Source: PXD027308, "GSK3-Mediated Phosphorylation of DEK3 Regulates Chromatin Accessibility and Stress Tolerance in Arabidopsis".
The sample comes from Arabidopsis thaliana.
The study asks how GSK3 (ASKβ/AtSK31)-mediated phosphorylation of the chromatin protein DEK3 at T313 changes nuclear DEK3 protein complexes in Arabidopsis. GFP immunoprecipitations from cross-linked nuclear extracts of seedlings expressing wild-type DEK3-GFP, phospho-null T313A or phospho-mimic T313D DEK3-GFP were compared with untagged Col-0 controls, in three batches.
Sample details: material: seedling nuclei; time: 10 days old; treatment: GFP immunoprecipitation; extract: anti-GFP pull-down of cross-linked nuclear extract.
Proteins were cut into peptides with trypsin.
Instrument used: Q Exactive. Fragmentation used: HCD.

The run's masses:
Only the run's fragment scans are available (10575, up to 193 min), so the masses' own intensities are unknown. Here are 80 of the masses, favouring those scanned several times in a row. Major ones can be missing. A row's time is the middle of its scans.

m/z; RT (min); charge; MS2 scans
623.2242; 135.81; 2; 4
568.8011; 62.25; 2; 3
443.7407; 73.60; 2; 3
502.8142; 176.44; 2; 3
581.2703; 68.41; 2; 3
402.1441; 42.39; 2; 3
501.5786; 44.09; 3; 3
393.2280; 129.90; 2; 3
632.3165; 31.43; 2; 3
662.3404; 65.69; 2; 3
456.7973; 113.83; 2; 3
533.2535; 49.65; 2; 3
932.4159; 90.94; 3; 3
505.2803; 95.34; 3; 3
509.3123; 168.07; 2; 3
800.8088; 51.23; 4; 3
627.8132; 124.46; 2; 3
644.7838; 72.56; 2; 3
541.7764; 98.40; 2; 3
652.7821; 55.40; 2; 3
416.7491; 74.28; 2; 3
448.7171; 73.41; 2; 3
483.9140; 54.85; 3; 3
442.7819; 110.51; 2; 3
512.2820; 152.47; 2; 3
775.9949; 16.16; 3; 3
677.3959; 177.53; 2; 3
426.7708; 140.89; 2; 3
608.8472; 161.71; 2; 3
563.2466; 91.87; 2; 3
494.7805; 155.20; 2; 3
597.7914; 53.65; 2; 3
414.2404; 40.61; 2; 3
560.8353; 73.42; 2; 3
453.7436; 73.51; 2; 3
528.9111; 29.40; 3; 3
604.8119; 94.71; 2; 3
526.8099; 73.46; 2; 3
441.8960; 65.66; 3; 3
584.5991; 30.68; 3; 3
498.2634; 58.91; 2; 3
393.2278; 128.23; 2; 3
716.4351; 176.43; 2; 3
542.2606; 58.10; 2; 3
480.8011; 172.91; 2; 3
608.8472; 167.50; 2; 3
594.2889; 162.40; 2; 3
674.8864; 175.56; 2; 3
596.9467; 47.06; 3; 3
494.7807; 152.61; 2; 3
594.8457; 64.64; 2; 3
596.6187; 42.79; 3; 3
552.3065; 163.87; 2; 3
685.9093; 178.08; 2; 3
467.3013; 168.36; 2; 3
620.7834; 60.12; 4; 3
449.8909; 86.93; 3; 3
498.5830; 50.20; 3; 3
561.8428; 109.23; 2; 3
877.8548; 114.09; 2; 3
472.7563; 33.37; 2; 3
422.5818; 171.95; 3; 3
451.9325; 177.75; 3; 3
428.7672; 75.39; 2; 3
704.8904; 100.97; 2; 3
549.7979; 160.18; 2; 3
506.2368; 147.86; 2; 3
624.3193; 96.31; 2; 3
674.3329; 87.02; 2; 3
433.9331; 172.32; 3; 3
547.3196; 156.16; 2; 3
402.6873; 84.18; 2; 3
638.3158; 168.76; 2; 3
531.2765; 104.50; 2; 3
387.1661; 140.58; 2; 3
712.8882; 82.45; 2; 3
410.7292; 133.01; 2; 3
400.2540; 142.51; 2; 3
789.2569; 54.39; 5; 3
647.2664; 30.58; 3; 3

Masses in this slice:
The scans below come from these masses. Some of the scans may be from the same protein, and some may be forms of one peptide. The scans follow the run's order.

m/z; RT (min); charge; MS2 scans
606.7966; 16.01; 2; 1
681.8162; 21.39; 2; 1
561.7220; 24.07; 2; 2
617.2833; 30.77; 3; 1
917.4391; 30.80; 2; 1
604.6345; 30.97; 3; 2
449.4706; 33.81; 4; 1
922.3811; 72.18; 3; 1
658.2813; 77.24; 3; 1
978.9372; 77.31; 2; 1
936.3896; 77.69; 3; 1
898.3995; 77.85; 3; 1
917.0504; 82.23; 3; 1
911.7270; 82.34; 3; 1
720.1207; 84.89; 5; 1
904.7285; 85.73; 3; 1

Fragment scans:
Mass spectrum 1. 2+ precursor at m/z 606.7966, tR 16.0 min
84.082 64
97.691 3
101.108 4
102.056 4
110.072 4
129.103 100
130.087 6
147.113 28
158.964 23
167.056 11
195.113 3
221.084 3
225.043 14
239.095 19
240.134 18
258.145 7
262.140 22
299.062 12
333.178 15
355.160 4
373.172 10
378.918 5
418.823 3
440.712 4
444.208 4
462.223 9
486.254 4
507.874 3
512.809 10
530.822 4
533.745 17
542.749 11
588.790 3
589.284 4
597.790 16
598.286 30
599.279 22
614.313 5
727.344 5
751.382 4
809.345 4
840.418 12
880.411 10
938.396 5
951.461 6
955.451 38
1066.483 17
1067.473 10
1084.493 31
Assigned peaks: imm. K-NH3 (84.082), a1+ (101.108), imm. E (102.056), imm. H (110.072), y1-H2O+ (129.103), y1-NH3+ (130.087), y1+ (147.113), b2-H2O+ (240.134), b2+ (258.145), y2+ (262.140), y3+ (333.178), b3-H2O+ (355.160), b3+ (373.172), b7++ (440.712), y4-H2O+ (444.208), y4+ (462.223), b4+ (486.254), b9++ (533.745), y9++ (542.749), prec-H2O++ (597.790), prec-NH3++ (598.286), y5+ (599.279), b5+ (614.313), y6+ (727.344), b6+ (751.382), y7+ (840.418), b7+ (880.411), b8+ (951.461), y8+ (955.451), b9+ (1066.483), y9-NH3+ (1067.473), y9+ (1084.493)
Sequence: KEDIQHEADK
Match confidence: firm
Runners-up: nothing close
From: DEK domain-containing chromatin-associated protein 3 (DEK3, Q9SUA1)

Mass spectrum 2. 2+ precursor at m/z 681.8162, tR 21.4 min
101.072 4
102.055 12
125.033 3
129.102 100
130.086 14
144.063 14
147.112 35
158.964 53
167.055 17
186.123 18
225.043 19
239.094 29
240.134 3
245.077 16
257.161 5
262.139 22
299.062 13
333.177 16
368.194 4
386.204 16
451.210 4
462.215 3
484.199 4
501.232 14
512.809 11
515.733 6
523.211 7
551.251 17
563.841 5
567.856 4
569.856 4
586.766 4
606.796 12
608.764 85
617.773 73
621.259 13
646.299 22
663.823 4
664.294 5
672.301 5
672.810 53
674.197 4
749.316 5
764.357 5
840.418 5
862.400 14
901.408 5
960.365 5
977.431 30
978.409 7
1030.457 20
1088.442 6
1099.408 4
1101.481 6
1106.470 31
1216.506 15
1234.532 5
Assigned peaks: none made
Sequence: no reliable match

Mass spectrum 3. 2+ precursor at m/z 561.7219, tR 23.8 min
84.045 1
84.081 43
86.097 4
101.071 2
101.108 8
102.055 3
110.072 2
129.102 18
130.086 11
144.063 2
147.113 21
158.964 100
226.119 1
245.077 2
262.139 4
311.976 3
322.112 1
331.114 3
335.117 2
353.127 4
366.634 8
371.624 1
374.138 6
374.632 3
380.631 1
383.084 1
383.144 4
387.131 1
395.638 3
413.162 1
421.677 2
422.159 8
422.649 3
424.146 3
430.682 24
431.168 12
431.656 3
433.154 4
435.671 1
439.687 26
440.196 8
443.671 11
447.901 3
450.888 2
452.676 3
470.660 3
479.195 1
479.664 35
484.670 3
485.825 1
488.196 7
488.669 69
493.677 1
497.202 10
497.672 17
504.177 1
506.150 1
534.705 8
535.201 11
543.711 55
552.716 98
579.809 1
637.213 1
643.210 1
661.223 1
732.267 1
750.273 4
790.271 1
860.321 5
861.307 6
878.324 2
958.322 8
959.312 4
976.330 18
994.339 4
Assigned peaks: none made
Sequence: no confident match

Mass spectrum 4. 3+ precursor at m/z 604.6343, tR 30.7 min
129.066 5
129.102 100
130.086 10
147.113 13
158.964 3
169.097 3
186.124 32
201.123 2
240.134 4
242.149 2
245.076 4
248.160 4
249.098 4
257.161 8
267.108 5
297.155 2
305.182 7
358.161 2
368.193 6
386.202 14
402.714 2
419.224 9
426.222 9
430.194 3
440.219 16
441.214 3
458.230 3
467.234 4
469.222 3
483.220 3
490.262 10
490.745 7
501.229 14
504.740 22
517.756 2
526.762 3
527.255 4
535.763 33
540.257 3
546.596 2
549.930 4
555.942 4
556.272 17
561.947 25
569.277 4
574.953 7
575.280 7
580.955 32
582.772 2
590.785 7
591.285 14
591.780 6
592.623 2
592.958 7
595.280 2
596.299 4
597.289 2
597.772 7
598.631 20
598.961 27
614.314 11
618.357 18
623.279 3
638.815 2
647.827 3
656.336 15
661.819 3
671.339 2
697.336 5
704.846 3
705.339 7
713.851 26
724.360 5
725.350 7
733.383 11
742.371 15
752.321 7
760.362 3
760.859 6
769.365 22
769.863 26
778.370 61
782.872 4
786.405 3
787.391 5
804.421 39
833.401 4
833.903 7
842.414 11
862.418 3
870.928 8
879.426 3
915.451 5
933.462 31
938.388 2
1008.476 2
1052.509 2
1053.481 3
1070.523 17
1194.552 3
Compared with scan 1, this peptide measures about 599.30 Da heavier. Recurring here: that scan's y1+. Moved by the same mass, divided by the ion's charge: scan 1's b9++ to 833.401 (b16++ here), y9++ to 842.414 (y15++ here).
Assigned peaks: b2+ (129.066), y1-H2O+ (129.102), y1-NH3+ (130.086), y1+ (147.113), internal-GK (186.124), b3-NH3+ (240.134), internal-IQ (242.149), internal-ED (245.076), y2+ (248.160), internal-HE-H2O (249.098), b3+ (257.161), internal-HE (267.108), y3+ (305.182), internal-EDI (358.161), b4-H2O+ (368.193), b4+ (386.202), y8++ (402.714), y4+ (419.224), internal-GKED (430.194), b8++ (440.219), y9-H2O++ (458.230), y9++ (467.234), b5-H2O+ (483.220), y5+ (490.262), b5+ (501.229), b9++ (504.740), y10-H2O++ (526.762), y10-NH3++ (527.255), y10++ (535.763), b10++ (540.257), y15+++ (561.947), y16+++ (580.955), y11-H2O++ (590.785), y11-NH3++ (591.285), b6-H2O+ (596.299), b6-NH3+ (597.289), b11++ (597.772), prec-H2O+++ (598.631), prec-NH3+++ (598.961), b6+ (614.314), y6+ (618.357), y12-NH3++ (647.827), y12++ (656.336), b12++ (661.819), b13++ (697.336), y13-H2O++ (704.846), y13-NH3++ (705.339), y13++ (713.851), b7-H2O+ (724.360), b7-NH3+ (725.350), y7+ (733.383), b7+ (742.371), y14-H2O++ (769.365), y14-NH3++ (769.863), y14++ (778.370), b15++ (782.872), y8-H2O+ (786.405), y8-NH3+ (787.391), y8+ (804.421), b16++ (833.401), y15-NH3++ (833.903), y15++ (842.414), y16++ (870.928), b8+ (879.426), y9-H2O+ (915.451), y9+ (933.462), b9+ (1008.476), y10-H2O+ (1052.509), y10+ (1070.523)
Sequence: AGKEDIQHEADKANGTK
Match confidence: firm
Runners-up: nothing close
From: DEK domain-containing chromatin-associated protein 3 (DEK3, Q9SUA1)

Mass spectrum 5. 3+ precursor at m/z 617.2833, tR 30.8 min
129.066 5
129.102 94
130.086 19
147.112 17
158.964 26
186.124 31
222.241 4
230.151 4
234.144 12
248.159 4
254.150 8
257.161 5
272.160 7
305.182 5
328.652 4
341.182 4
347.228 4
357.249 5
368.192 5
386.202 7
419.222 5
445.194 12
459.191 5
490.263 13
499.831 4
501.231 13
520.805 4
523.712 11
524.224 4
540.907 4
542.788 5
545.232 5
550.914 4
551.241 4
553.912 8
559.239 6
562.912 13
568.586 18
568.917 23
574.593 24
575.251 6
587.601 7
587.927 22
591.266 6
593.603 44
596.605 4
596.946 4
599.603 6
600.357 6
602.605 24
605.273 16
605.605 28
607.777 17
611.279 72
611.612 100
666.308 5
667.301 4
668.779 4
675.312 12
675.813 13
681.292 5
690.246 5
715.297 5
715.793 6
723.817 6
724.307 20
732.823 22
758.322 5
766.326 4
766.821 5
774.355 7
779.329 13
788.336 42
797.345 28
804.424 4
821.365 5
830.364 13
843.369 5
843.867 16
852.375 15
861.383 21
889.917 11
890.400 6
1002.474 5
Compared with scan 4, the neutral mass is about 37.95 Da heavier. The peaks in common include scan 4's b4+, b5+, y1+, y2+, y3+, y4+, y5+ and y8+. Shifted by that mass, divided by the ion's charge: that scan's b9++ to 523.712, b10++ to 559.239, b16++ to 852.375, y12++ to 675.312, y13++ to 732.823.
Assigned peaks: b2+ (129.066), y1-H2O+ (129.102), y1-NH3+ (130.086), y1+ (147.112), internal-GK (186.124), y2-H2O+ (230.151), y2+ (248.159), b3+ (257.161), y3+ (305.182), b4-H2O+ (368.192), b4+ (386.202), y4+ (419.222), y5+ (490.263), b5+ (501.231), b9++ (523.712), b10++ (559.239), y15+++ (574.593), y16+++ (593.603), y6-H2O+ (600.357), prec-H2O+++ (611.279), prec-NH3+++ (611.612), y12-H2O++ (666.308), y12++ (675.312), y12++ M+1 (675.813), y13-H2O++ (723.817), y13-NH3++ (724.307), y13++ (732.823), y14-H2O++ (788.336), y14++ (797.345), y8+ (804.424), b16-H2O++ (843.369), b16-NH3++ (843.867), b16++ (852.375), y15++ (861.383), y16++ (889.917)
Sequence: AGKEDIQHEADKANGTK and a calcium ion in place of two protons (+37.947 Da), position not fixed by the fragments
Match confidence: good
Runners-up: nothing close
From: DEK domain-containing chromatin-associated protein 3 (DEK3, Q9SUA1)

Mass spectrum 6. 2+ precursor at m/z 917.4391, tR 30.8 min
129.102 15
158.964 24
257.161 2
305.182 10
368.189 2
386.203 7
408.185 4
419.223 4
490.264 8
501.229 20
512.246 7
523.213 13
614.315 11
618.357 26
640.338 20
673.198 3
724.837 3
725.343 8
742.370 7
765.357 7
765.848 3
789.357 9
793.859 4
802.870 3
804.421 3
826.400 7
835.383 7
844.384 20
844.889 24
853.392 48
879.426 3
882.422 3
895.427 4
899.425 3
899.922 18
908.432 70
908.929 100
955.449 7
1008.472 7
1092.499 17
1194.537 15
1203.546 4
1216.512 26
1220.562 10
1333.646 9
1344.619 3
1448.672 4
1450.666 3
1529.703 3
Compared with scan 4, this peptide measures about 21.98 Da heavier. The peaks in common include scan 4's b6+, b7+, b8+, b9+, y3+, y4+, y5+ and y6+. Shifted by that mass, divided by the ion's charge: scan 4's b15++ to 793.859, b16++ to 844.384, y8+ to 826.400, y9+ to 955.449, y10+ to 1092.499.
Assigned peaks: y1-H2O+ (129.102), b3+ (257.161), y3+ (305.182), b4-H2O+ (368.189), b4+ (386.203), internal-AD(na)KA (408.185), y4+ (419.223), y5+ (490.264), b5+ (501.229), b6+ (614.315), y6+ (618.357), y13++ (724.837), b7-NH3+ (725.343), b7+ (742.370), b14++ (765.357), y14++ (789.357), b15++ (793.859), y8+ (826.400), b16-H2O++ (835.383), b16++ (844.384), y15-NH3++ (844.889), b8+ (879.426), prec-H2O++ (908.432), prec-NH3++ (908.929), y9+ (955.449), b9+ (1008.472), y10+ (1092.499), y11-NH3+ (1203.546), b11+ (1216.512), y11+ (1220.562), y12+ (1333.646), b12+ (1344.619), y13+ (1448.672), b14+ (1529.703)
Sequence: AGKEDIQHEADKANGTK with a sodium ion in place of a proton (+21.982 Da); the site is not settled
Match confidence: good
Runners-up: nothing close
From: DEK domain-containing chromatin-associated protein 3 (DEK3, Q9SUA1)

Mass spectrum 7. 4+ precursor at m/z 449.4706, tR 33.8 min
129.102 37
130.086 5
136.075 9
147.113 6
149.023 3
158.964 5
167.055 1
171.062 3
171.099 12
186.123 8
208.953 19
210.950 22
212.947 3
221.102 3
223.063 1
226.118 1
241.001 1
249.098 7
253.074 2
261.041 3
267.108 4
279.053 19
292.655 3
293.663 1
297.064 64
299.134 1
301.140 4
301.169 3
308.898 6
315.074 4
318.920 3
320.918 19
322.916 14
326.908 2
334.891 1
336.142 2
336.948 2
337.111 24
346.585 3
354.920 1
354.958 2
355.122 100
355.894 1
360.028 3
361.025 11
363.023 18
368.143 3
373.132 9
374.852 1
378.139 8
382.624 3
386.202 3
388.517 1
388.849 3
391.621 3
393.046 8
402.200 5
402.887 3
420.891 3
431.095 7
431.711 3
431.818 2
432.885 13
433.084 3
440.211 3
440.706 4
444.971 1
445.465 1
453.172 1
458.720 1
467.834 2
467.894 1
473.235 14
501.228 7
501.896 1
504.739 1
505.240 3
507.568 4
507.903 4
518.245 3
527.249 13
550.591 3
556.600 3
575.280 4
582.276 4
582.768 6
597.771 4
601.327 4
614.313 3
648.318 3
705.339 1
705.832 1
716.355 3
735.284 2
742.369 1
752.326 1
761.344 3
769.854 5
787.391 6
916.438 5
Against scan 4, this peptide measures about 17.03 Da lighter. The peaks in common include that scan's b4+, b5+, b6+, b7+, b9++, b11++ and y1+. Shifted by that mass: scan 4's y4+ to 402.200, y5+ to 473.235, y6+ to 601.327, y7+ to 716.355, y8+ to 787.391.
Assigned peaks: y1-H2O+ (129.102), y1-NH3+ (130.086), y1+ (147.113), y6-NH3++ (292.655), y6++ (301.169), b4+ (386.202), y4+ (402.200), y16++++ (431.711), prec-H2O++++ (444.971), y9++ (458.720), y5+ (473.235), b5+ (501.228), b9++ (504.739), y10-H2O++ (518.245), y10++ (527.249), y16+++ (575.280), y11-H2O++ (582.276), y11-NH3++ (582.768), b11++ (597.771), y6+ (601.327), b6+ (614.313), y13++ (705.339), y7+ (716.355), b7+ (742.369), y14-NH3++ (761.344), y14++ (769.854), y8+ (787.391), y9+ (916.438)
Sequence: AGKEDIQHEADKAN(-nh3)GTK
Match confidence: fair
Runners-up: nothing close
From: DEK domain-containing chromatin-associated protein 3 (DEK3, Q9SUA1), if the peptide is right

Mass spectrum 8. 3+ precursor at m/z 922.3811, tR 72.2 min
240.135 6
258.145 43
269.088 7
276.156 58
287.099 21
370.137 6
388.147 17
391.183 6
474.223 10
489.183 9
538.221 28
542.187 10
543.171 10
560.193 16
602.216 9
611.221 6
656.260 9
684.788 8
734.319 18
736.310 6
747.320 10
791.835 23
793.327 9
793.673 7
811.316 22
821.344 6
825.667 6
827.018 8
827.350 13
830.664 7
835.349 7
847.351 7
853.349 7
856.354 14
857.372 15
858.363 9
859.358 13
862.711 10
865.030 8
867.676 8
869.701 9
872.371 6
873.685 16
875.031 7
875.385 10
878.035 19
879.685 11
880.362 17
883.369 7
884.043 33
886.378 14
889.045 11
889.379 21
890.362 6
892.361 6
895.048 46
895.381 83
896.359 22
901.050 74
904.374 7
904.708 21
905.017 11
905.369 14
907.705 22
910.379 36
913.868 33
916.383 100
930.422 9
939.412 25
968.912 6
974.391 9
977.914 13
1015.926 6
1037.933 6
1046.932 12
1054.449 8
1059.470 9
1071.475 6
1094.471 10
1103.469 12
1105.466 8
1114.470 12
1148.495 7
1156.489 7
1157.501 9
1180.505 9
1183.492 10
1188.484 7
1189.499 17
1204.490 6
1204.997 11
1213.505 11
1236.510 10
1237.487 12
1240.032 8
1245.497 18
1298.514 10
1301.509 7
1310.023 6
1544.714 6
Assigned peaks: y2-H2O+ (258.145), b3-H2O+ (269.088), y2+ (276.156), b3+ (287.099), b4-H2O+ (370.137), b4+ (388.147), y3+ (391.183), y4-CH4SO+ (474.223), y4+ (538.221), b6-H2O+ (542.187), b6-NH3+ (543.171), b6+ (560.193), b7-NH3+ (656.260), b13++ (684.788), b14++ (734.319), y13-NH3++ (747.320), b15++ (791.835), y7+ (811.316), y22+++ (827.018), y22+++ M+1 (827.350), b16-H2O++ (847.351), b16++ (856.354), y23+++ (865.030), y24+++ (884.043), prec-CH4SO+++ (901.050), b17++ (913.868), prec-H2O+++ (916.383), b9+ (930.422), y8+ (939.412), b18-H2O++ (968.912), b18++ (977.914), y18-H2O++ (1037.933), y18++ (1046.932), y9+ (1054.449), y19-CH4SO++ (1071.475), y19-H2O++ (1094.471), y19++ (1103.469), b21-H2O++ (1105.466), b21++ (1114.470), y21-CH4SO++ (1157.501), y21-H2O++ (1180.505), y10+ (1183.492), y21++ (1189.499), y22++ (1240.032), b23++ (1245.497), y11+ (1298.514), b24-NH3++ (1301.509), b24++ (1310.023)
Sequence: DGNTGDIKEEGTLVDEDKGTDM(ox)DEK with a calcium ion in place of two protons (+37.947 Da) (unlocalised)
Match confidence: good
Runners-up: nothing close
From: DEK domain-containing chromatin-associated protein 3 (DEK3, Q9SUA1)

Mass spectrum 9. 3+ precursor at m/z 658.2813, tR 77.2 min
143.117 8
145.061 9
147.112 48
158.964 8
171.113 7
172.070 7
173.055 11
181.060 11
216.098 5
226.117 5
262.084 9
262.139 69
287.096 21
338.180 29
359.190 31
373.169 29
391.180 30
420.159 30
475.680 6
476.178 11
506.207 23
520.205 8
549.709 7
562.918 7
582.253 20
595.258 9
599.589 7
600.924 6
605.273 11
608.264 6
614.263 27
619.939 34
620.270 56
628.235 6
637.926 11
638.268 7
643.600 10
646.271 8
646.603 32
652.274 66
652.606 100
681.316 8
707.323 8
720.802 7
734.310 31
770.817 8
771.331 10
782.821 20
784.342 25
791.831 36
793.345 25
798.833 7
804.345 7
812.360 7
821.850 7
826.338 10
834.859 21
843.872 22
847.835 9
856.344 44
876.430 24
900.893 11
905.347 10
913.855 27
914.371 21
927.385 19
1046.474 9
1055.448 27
Against scan 8, the neutral mass is about 792.30 Da lighter. Shared peaks include scan 8's b3+, b14++, b15++, b16++ and b17++. Moved by the same mass, divided by the ion's charge: scan 8's y8+ to 147.112 (y1+ here), y11+ to 506.207 (y4+ here), y19++ to 707.323 (y12++ here), y21++ to 793.345 (y14++ here), y22++ to 843.872 (y15++ here).
Assigned peaks: a2+ (145.061), y1+ (147.112), internal-GN (172.070), b2+ (173.055), internal-NT (216.098), y2+ (262.139), b3+ (287.096), y3-H2O+ (373.169), y3+ (391.180), b9-H2O++ (475.680), b9-NH3++ (476.178), y4+ (506.207), y15+++ (562.918), y5+ (605.273), y17+++ (619.939), y17+++ M+1 (620.270), b12++ (628.235), prec-H2O+++ (652.274), prec-NH3+++ (652.606), y12++ (707.323), b14++ (734.310), b15-H2O++ (782.821), b8-NH3+ (784.342), b15++ (791.831), y14++ (793.345), y15-H2O++ (834.859), y15++ (843.872), b16-NH3++ (847.835), b16++ (856.344), y8+ (876.430), y16++ (900.893), b17-NH3++ (905.347), b17++ (913.855)
Sequence: DGNTGDIKEEGTLVDEDK, carrying a calcium ion in place of two protons (+37.947 Da) at an undetermined site
Match confidence: good
Runners-up: nothing close
From: DEK domain-containing chromatin-associated protein 3 (DEK3, Q9SUA1)

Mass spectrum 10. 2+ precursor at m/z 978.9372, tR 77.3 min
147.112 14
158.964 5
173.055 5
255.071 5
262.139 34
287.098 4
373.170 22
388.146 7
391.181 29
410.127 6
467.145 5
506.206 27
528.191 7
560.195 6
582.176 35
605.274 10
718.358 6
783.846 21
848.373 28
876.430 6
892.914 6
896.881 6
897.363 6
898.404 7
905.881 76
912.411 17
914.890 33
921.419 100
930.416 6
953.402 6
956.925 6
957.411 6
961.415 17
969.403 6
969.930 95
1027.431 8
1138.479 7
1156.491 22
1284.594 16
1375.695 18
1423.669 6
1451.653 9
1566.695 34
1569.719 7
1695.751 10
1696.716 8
Compared with scan 9, this peptide measures about 15.96 Da lighter. The peaks in common include scan 9's b2+, b3+, y1+, y2+, y3+, y4+, y5+ and y8+. Moved by the same mass, divided by the ion's charge: scan 9's b15++ to 783.846, b16++ to 848.373, b17++ to 905.881, y16++ to 892.914.
Assigned peaks: y1+ (147.112), b2+ (173.055), y2+ (262.139), b3+ (287.098), y3-H2O+ (373.170), b4+ (388.146), y3+ (391.181), y4+ (506.206), b6+ (560.195), y5+ (605.274), y6+ (718.358), b15++ (783.846), b16++ (848.373), y8+ (876.430), y16++ (892.914), b17-H2O++ (896.881), b17-NH3++ (897.363), b17++ (905.881), b9-H2O+ (912.411), y17++ (921.419), b9+ (930.416), prec-H2O++ (969.930), y10+ (1156.491), y11+ (1284.594), a14+ (1423.669), b14+ (1451.653), b15+ (1566.695), y14+ (1569.719), b16+ (1695.751)
Sequence: DGNTGDIKEEGTLVDEDK with a sodium ion in place of a proton (+21.982 Da) (unlocalised)
Match confidence: good
Runners-up: nothing close
From: DEK domain-containing chromatin-associated protein 3 (DEK3, Q9SUA1)

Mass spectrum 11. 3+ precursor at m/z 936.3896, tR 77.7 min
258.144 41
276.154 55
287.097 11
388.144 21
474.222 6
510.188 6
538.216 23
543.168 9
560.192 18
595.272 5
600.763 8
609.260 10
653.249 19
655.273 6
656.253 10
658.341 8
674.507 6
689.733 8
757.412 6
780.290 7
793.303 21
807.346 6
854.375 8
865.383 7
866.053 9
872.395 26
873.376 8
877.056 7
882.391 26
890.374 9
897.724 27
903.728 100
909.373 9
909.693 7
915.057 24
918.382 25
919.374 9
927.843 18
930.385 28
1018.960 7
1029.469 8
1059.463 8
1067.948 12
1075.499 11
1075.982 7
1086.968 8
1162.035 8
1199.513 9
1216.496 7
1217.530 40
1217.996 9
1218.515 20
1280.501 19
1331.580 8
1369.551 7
Compared with scan 8, this peptide measures about 42.03 Da heavier. The peaks in common include scan 8's b3+, b4+, b6+, y2+ and y4+. Shifted by that mass, divided by the ion's charge: that scan's y18++ to 1067.948.
Assigned peaks: y2-H2O+ (258.144), y2+ (276.154), b3+ (287.097), b4+ (388.144), y8++ (510.188), y4+ (538.216), b6-NH3+ (543.168), b6+ (560.192), b12-NH3++ (600.763), b12++ (609.260), y5+ (653.249), b7-H2O+ (655.273), b7-NH3+ (656.253), y11++ (689.733), y7-H3PO4+ (793.303), y16-H3PO4++ (890.374), prec-H3PO4+++ (903.728), prec-H2O+++ (930.385), y18-H3PO4++ (1018.960), b10+ (1059.463), y18++ (1067.948), y19-H3PO4++ (1075.499), b12-H2O+ (1199.513), b12+ (1217.530), y11-H3PO4+ (1280.501)
Sequence: DGNTGDIKEEGTLVDEDKGT(ph)DM(ox)DEK
Match confidence: good
Runners-up: nothing close
From: DEK domain-containing chromatin-associated protein 3 (DEK3, Q9SUA1)

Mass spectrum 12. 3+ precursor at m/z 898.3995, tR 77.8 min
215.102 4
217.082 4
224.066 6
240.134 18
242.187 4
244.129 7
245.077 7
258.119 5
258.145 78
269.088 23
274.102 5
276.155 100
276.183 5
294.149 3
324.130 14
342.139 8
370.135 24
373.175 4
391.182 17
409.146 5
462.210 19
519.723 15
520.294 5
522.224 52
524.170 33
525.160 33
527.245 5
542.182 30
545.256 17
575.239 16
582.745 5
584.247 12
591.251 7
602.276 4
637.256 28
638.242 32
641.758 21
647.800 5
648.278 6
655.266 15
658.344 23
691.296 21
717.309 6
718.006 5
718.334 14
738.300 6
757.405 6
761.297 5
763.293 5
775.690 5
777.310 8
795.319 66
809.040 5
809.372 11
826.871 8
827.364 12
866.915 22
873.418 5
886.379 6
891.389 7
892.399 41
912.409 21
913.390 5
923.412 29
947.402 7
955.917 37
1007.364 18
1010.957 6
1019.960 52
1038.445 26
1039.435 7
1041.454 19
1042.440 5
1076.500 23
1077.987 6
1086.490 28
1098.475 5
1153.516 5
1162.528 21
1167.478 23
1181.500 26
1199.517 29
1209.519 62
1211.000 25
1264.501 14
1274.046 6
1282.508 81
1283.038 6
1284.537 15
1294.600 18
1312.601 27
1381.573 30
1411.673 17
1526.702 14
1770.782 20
Against scan 8, the neutral mass is about 71.94 Da lighter. The peaks in common include scan 8's y2+ and y3+. Shifted by that mass, divided by the ion's charge: that scan's b23++ to 1209.519, b24++ to 1274.046.
Assigned peaks: internal-VD (215.102), internal-TD (217.082), internal-IK (242.187), internal-DK (244.129), internal-DE (245.077), y2-H2O+ (258.145), b3+ (269.088), internal-TGD (274.102), y2+ (276.155), a4+ (342.139), b4+ (370.135), y3-H2O+ (373.175), y3+ (391.182), b5-H2O+ (409.146), y8++ (462.210), y9++ (519.723), y4+ (522.224), b6-H2O+ (524.170), b6-NH3+ (525.160), b6+ (542.182), y10-H2O++ (575.239), y10++ (584.247), b12-H2O++ (591.251), y5+ (637.256), b7-NH3+ (638.242), y11++ (641.758), b13-H2O++ (647.800), b7+ (655.266), y12++ (691.296), y6+ (738.300), y7-H2O+ (777.310), y7+ (795.319), y22+++ (809.040), y22+++ M+1 (809.372), y15++ (826.871), y16++ (891.389), prec-H2O+++ (892.399), b9+ (912.409), y8+ (923.412), y17-NH3++ (947.402), y17++ (955.917), y18-H2O++ (1010.957), y18++ (1019.960), y9+ (1038.445), b10+ (1041.454), y19++ (1076.500), b21-NH3++ (1077.987), b21++ (1086.490), b11+ (1098.475), y21-H2O++ (1153.516), y21++ (1162.528), y10+ (1167.478), b12-H2O+ (1181.500), b12+ (1199.517), b23++ (1209.519), y11-H2O+ (1264.501), b24++ (1274.046), y11+ (1282.508), b13-H2O+ (1294.600), b13+ (1312.601), y12+ (1381.573), b14+ (1411.673), b15+ (1526.702), b17+ (1770.782)
Sequence: D(-h2o)GNTGDIKEEGTLVDEDKGTDMDEK
Match confidence: fair
Runners-up: DGNT(-h2o)GDIKEEGTLVDEDKGTDMDEK - speculative
These differ only in where the modification sits.
From: DEK domain-containing chromatin-associated protein 3 (DEK3, Q9SUA1)

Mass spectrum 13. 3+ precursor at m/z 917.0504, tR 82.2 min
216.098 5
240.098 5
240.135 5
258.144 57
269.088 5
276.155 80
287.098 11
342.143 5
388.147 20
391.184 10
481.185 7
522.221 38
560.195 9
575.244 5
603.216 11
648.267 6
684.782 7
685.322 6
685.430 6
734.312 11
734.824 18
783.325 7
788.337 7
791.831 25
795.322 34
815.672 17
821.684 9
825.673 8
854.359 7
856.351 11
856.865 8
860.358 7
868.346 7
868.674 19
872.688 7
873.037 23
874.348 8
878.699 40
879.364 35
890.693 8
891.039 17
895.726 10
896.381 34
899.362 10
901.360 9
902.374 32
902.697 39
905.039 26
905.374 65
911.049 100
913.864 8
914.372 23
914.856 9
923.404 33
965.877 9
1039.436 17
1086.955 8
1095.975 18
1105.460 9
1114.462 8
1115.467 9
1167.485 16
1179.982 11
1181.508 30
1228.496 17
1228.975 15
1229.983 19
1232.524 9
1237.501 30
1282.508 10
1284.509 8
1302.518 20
Compared with scan 8, the neutral mass is about 15.99 Da lighter. Shared peaks include that scan's b13++, b14++, b15++, b16++, b17++, b21++, y2+ and y3+. Moved by the same mass, divided by the ion's charge: scan 8's b23++ to 1237.501, y4+ to 522.221, y7+ to 795.322, y8+ to 923.404, y10+ to 1167.485.
Assigned peaks: internal-NT (216.098), y2-H2O+ (258.144), b3-H2O+ (269.088), y2+ (276.155), b3+ (287.098), b4+ (388.147), y3+ (391.184), y4+ (522.221), b6+ (560.195), y10-H2O++ (575.244), b13++ (684.782), b14++ (734.312), b15-NH3++ (783.325), b15++ (791.831), y7+ (795.322), y22+++ (821.684), b16++ (856.351), b17-NH3++ (905.374), prec-H2O+++ (911.049), b17++ (913.864), y8+ (923.404), y17-H2O++ (965.877), y19-NH3++ (1086.955), b21-H2O++ (1105.460), b21++ (1114.462), y10+ (1167.485), b22++ (1179.982), y21++ (1181.508), b23-H2O++ (1228.496), b23-NH3++ (1228.975), b23++ (1237.501), y11+ (1282.508)
Sequence: DGNTGDIKEEGTLVDEDKGTDMDEK plus a potassium ion in place of a proton (+37.956 Da), site not determined
Match confidence: good
Runners-up: nothing close
From: DEK domain-containing chromatin-associated protein 3 (DEK3, Q9SUA1)

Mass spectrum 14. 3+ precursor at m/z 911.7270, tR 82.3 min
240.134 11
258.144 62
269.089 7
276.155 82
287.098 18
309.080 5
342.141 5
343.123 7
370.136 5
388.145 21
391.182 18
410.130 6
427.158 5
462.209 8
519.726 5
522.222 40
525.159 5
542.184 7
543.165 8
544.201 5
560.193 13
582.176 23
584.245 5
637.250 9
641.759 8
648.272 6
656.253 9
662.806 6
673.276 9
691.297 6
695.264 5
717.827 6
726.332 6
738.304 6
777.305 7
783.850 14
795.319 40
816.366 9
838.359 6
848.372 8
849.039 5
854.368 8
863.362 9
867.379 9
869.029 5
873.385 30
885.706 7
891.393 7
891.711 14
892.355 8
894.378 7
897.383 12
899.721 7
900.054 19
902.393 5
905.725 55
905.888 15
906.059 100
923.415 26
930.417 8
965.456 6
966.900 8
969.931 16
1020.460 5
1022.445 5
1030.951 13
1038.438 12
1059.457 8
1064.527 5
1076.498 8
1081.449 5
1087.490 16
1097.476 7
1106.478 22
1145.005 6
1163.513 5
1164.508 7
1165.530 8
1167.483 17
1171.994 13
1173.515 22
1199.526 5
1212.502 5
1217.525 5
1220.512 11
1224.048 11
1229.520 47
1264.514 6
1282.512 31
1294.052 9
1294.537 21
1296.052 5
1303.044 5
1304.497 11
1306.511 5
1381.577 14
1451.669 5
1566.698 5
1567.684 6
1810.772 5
Compared with scan 10, this peptide measures about 776.30 Da heavier. Recurring here: that scan's b4+, b6+, b9+, b14+, b15+, b15++, b16++ and b17++. Moved by the same mass: that scan's y1+ to 923.415 (y8+ here), y2+ to 1038.438 (y9+ here), y3+ to 1167.483 (y10+ here), y4+ to 1282.512 (y11+ here), y5+ to 1381.577 (y12+ here).
Assigned peaks: y2-H2O+ (258.144), b3-H2O+ (269.089), y2+ (276.155), b3+ (287.098), b4-H2O+ (370.136), b4+ (388.145), y3+ (391.182), b5-H2O+ (427.158), y8++ (462.209), y9++ (519.726), y4+ (522.222), b6-H2O+ (542.184), b6-NH3+ (543.165), b6+ (560.193), y10++ (584.245), y5+ (637.250), y11++ (641.759), b7-NH3+ (656.253), b7+ (673.276), y12++ (691.297), b14-NH3++ (717.827), b14++ (726.332), y6+ (738.304), y7-H2O+ (777.305), b15++ (783.850), y7+ (795.319), y22+++ (816.366), b16++ (848.372), y24+++ (873.385), b17-NH3++ (897.383), y16++ (902.393), prec-H2O+++ (905.725), b17++ (905.888), prec-NH3+++ (906.059), y8+ (923.415), b9+ (930.417), y17++ (966.900), b18++ (969.931), y18-NH3++ (1022.445), y18++ (1030.951), y9+ (1038.438), b10+ (1081.449), y19++ (1087.490), b21-H2O++ (1097.476), b21++ (1106.478), y20++ (1145.005), y21-H2O++ (1164.508), y10+ (1167.483), b22++ (1171.994), y21++ (1173.515), b23-H2O++ (1220.512), y22++ (1224.048), b23++ (1229.520), y11-H2O+ (1264.514), y11+ (1282.512), b24++ (1294.052), y12+ (1381.577), b14+ (1451.669), b15+ (1566.698), b17+ (1810.772)
Sequence: DGNTGDIKEEGTLVDEDKGTDMDEK with a sodium ion in place of a proton (+21.982 Da) (unlocalised)
Match confidence: good
Runners-up: nothing close
From: DEK domain-containing chromatin-associated protein 3 (DEK3, Q9SUA1)

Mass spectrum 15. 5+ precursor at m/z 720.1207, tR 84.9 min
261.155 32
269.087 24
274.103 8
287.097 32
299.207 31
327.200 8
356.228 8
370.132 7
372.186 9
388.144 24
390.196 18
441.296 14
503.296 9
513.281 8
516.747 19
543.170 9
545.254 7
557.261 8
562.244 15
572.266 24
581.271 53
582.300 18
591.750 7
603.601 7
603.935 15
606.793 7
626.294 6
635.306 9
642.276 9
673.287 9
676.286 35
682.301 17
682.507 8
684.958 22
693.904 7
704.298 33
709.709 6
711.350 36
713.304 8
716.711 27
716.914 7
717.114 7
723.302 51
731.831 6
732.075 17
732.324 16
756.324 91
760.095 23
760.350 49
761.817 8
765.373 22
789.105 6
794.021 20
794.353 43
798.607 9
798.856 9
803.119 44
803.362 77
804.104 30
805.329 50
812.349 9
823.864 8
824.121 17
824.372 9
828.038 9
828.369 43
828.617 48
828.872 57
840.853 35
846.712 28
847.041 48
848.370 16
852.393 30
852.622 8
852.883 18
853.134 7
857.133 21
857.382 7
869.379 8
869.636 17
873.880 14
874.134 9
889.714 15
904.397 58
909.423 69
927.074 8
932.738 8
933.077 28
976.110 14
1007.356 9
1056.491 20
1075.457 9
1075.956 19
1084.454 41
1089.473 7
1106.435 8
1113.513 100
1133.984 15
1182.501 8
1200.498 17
Against scan 11, this peptide measures about 789.42 Da heavier. Shared peaks include scan 11's b3+ and b4+. Moved by the same mass, divided by the ion's charge: that scan's y11++ to 1084.454 (y19++ here).
Assigned peaks: y2+ (261.155), b3-H2O+ (269.087), internal-TGD (274.103), b3+ (287.097), b4-H2O+ (370.132), y3-H2O+ (372.186), b4+ (388.144), y3+ (390.196), y9++ (516.747), b6-NH3+ (543.170), y5+ (562.244), y10-H2O++ (572.266), y10++ (581.271), y16+++ (603.601), y6+ (676.286), y18+++ (684.958), y12++ (704.298), prec-NH3^5 (716.711), prec-NH3^5 M+1 (716.914), prec-NH3^5 M+2 (717.114), y19+++ (723.302), y20+++ (756.324), y13++ (761.817), y21+++ (794.021), y21+++ M+1 (794.353), y7+ (805.329), y14++ (812.349), b16-H2O++ (828.369), b16-NH3++ (828.872), y15++ (840.853), y23+++ (846.712), y23+++ M+1 (847.041), y24+++ (889.714), y8+ (904.397), y25+++ (932.738), y19++ (1084.454), y20++ (1133.984), b12-NH3+ (1200.498)
Sequence: DGNTGDIKEEGTLVDEDKGTDMDEKVENGDENK
Match confidence: firm
Runners-up: nothing close
From: DEK domain-containing chromatin-associated protein 3 (DEK3, Q9SUA1)

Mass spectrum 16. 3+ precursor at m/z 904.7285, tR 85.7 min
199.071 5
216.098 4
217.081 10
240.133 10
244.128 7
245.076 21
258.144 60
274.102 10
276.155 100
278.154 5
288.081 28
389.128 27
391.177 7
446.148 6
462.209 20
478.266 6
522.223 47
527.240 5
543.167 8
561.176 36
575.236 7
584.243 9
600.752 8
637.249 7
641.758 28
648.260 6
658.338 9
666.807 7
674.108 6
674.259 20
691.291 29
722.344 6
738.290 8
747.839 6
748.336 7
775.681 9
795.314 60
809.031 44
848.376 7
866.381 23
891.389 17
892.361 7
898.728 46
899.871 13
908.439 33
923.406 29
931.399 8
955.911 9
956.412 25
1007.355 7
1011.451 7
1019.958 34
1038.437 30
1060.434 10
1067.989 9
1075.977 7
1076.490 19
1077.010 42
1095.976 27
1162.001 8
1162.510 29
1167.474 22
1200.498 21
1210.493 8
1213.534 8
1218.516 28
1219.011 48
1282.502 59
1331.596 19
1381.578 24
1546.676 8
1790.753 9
Compared with scan 14, this peptide measures about 21.00 Da lighter. Recurring here: scan 14's y8++, y9+, y10+, y10++, y11+, y11++, y12+ and y12++. Moved by the same mass, divided by the ion's charge: that scan's b10+ to 1060.434, b21++ to 1095.976, b23++ to 1219.011, y24+++ to 866.381.
Assigned peaks: internal-N(deam)T-H2O (199.071), internal-N(deam)T (217.081), internal-DK (244.128), internal-DE (245.076), y2-H2O+ (258.144), internal-GN(deam)T (274.102), y2+ (276.155), b3+ (288.081), b4+ (389.128), y3+ (391.177), b5+ (446.148), y8++ (462.209), y4+ (522.223), b6-H2O+ (543.167), b6+ (561.176), y10-H2O++ (575.236), y10++ (584.243), b12-H2O++ (600.752), y5+ (637.249), y11++ (641.758), b7+ (674.259), y12++ (691.291), y6+ (738.290), y13++ (747.839), y13++ M+1 (748.336), y7+ (795.314), y22+++ (809.031), y24+++ (866.381), y16++ (891.389), prec-H2O+++ (898.728), y8+ (923.406), b9+ (931.399), y17++ (955.911), y18-NH3++ (1011.451), y18++ (1019.958), y9+ (1038.437), b10+ (1060.434), y19-NH3++ (1067.989), y19++ (1076.490), b21++ (1095.976), y21++ (1162.510), y10+ (1167.474), b12-H2O+ (1200.498), b23-NH3++ (1210.493), b12+ (1218.516), b23++ (1219.011), y11+ (1282.502), b13+ (1331.596), y12+ (1381.578)
Sequence: DGN(deam)TGDIKEEGTLVDEDKGTDMDEK
Match confidence: good
Runners-up: nothing close
From: DEK domain-containing chromatin-associated protein 3 (DEK3, Q9SUA1)

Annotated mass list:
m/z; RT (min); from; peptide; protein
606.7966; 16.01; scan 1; KEDIQHEADK; DEK3
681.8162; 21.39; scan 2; unknown; -
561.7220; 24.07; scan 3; unknown; -
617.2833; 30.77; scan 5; AGKEDIQHEADKANGTK + a calcium ion in place of two protons (+37.947 Da) (site open); DEK3
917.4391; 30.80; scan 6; AGKEDIQHEADKANGTK + a sodium ion in place of a proton (+21.982 Da) (site open); DEK3
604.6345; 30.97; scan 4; AGKEDIQHEADKANGTK; DEK3
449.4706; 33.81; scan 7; AGKEDIQHEADKAN(-nh3)GTK (uncertain); DEK3, if the peptide is right
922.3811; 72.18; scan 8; DGNTGDIKEEGTLVDEDKGTDM(ox)DEK and a calcium ion in place of two protons (+37.947 Da), position not fixed by the fragments; DEK3
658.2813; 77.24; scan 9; DGNTGDIKEEGTLVDEDK + a calcium ion in place of two protons (+37.947 Da) (site open); DEK3
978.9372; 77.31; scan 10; DGNTGDIKEEGTLVDEDK with a sodium ion in place of a proton (+21.982 Da) (unlocalised); DEK3
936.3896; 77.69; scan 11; DGNTGDIKEEGTLVDEDKGT(ph)DM(ox)DEK; DEK3
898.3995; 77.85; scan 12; D(-h2o)GNTGDIKEEGTLVDEDKGTDMDEK (site uncertain); DEK3
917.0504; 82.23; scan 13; DGNTGDIKEEGTLVDEDKGTDMDEK and a potassium ion in place of a proton (+37.956 Da), position not fixed by the fragments; DEK3
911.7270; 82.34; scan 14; DGNTGDIKEEGTLVDEDKGTDMDEK + a sodium ion in place of a proton (+21.982 Da) (site open); DEK3
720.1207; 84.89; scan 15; DGNTGDIKEEGTLVDEDKGTDMDEKVENGDENK; DEK3
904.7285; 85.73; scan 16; DGN(deam)TGDIKEEGTLVDEDKGTDMDEK; DEK3

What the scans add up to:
- Scans 1, 4, 5, 6, 8, 9, 10, 11, 12, 13, 14, 15 and 16: 5 peptides of DEK domain-containing chromatin-associated protein 3 (DEK3, Q9SUA1). These scans cover residues 158-207 of its 763 residues. Scan 7 may belong here too.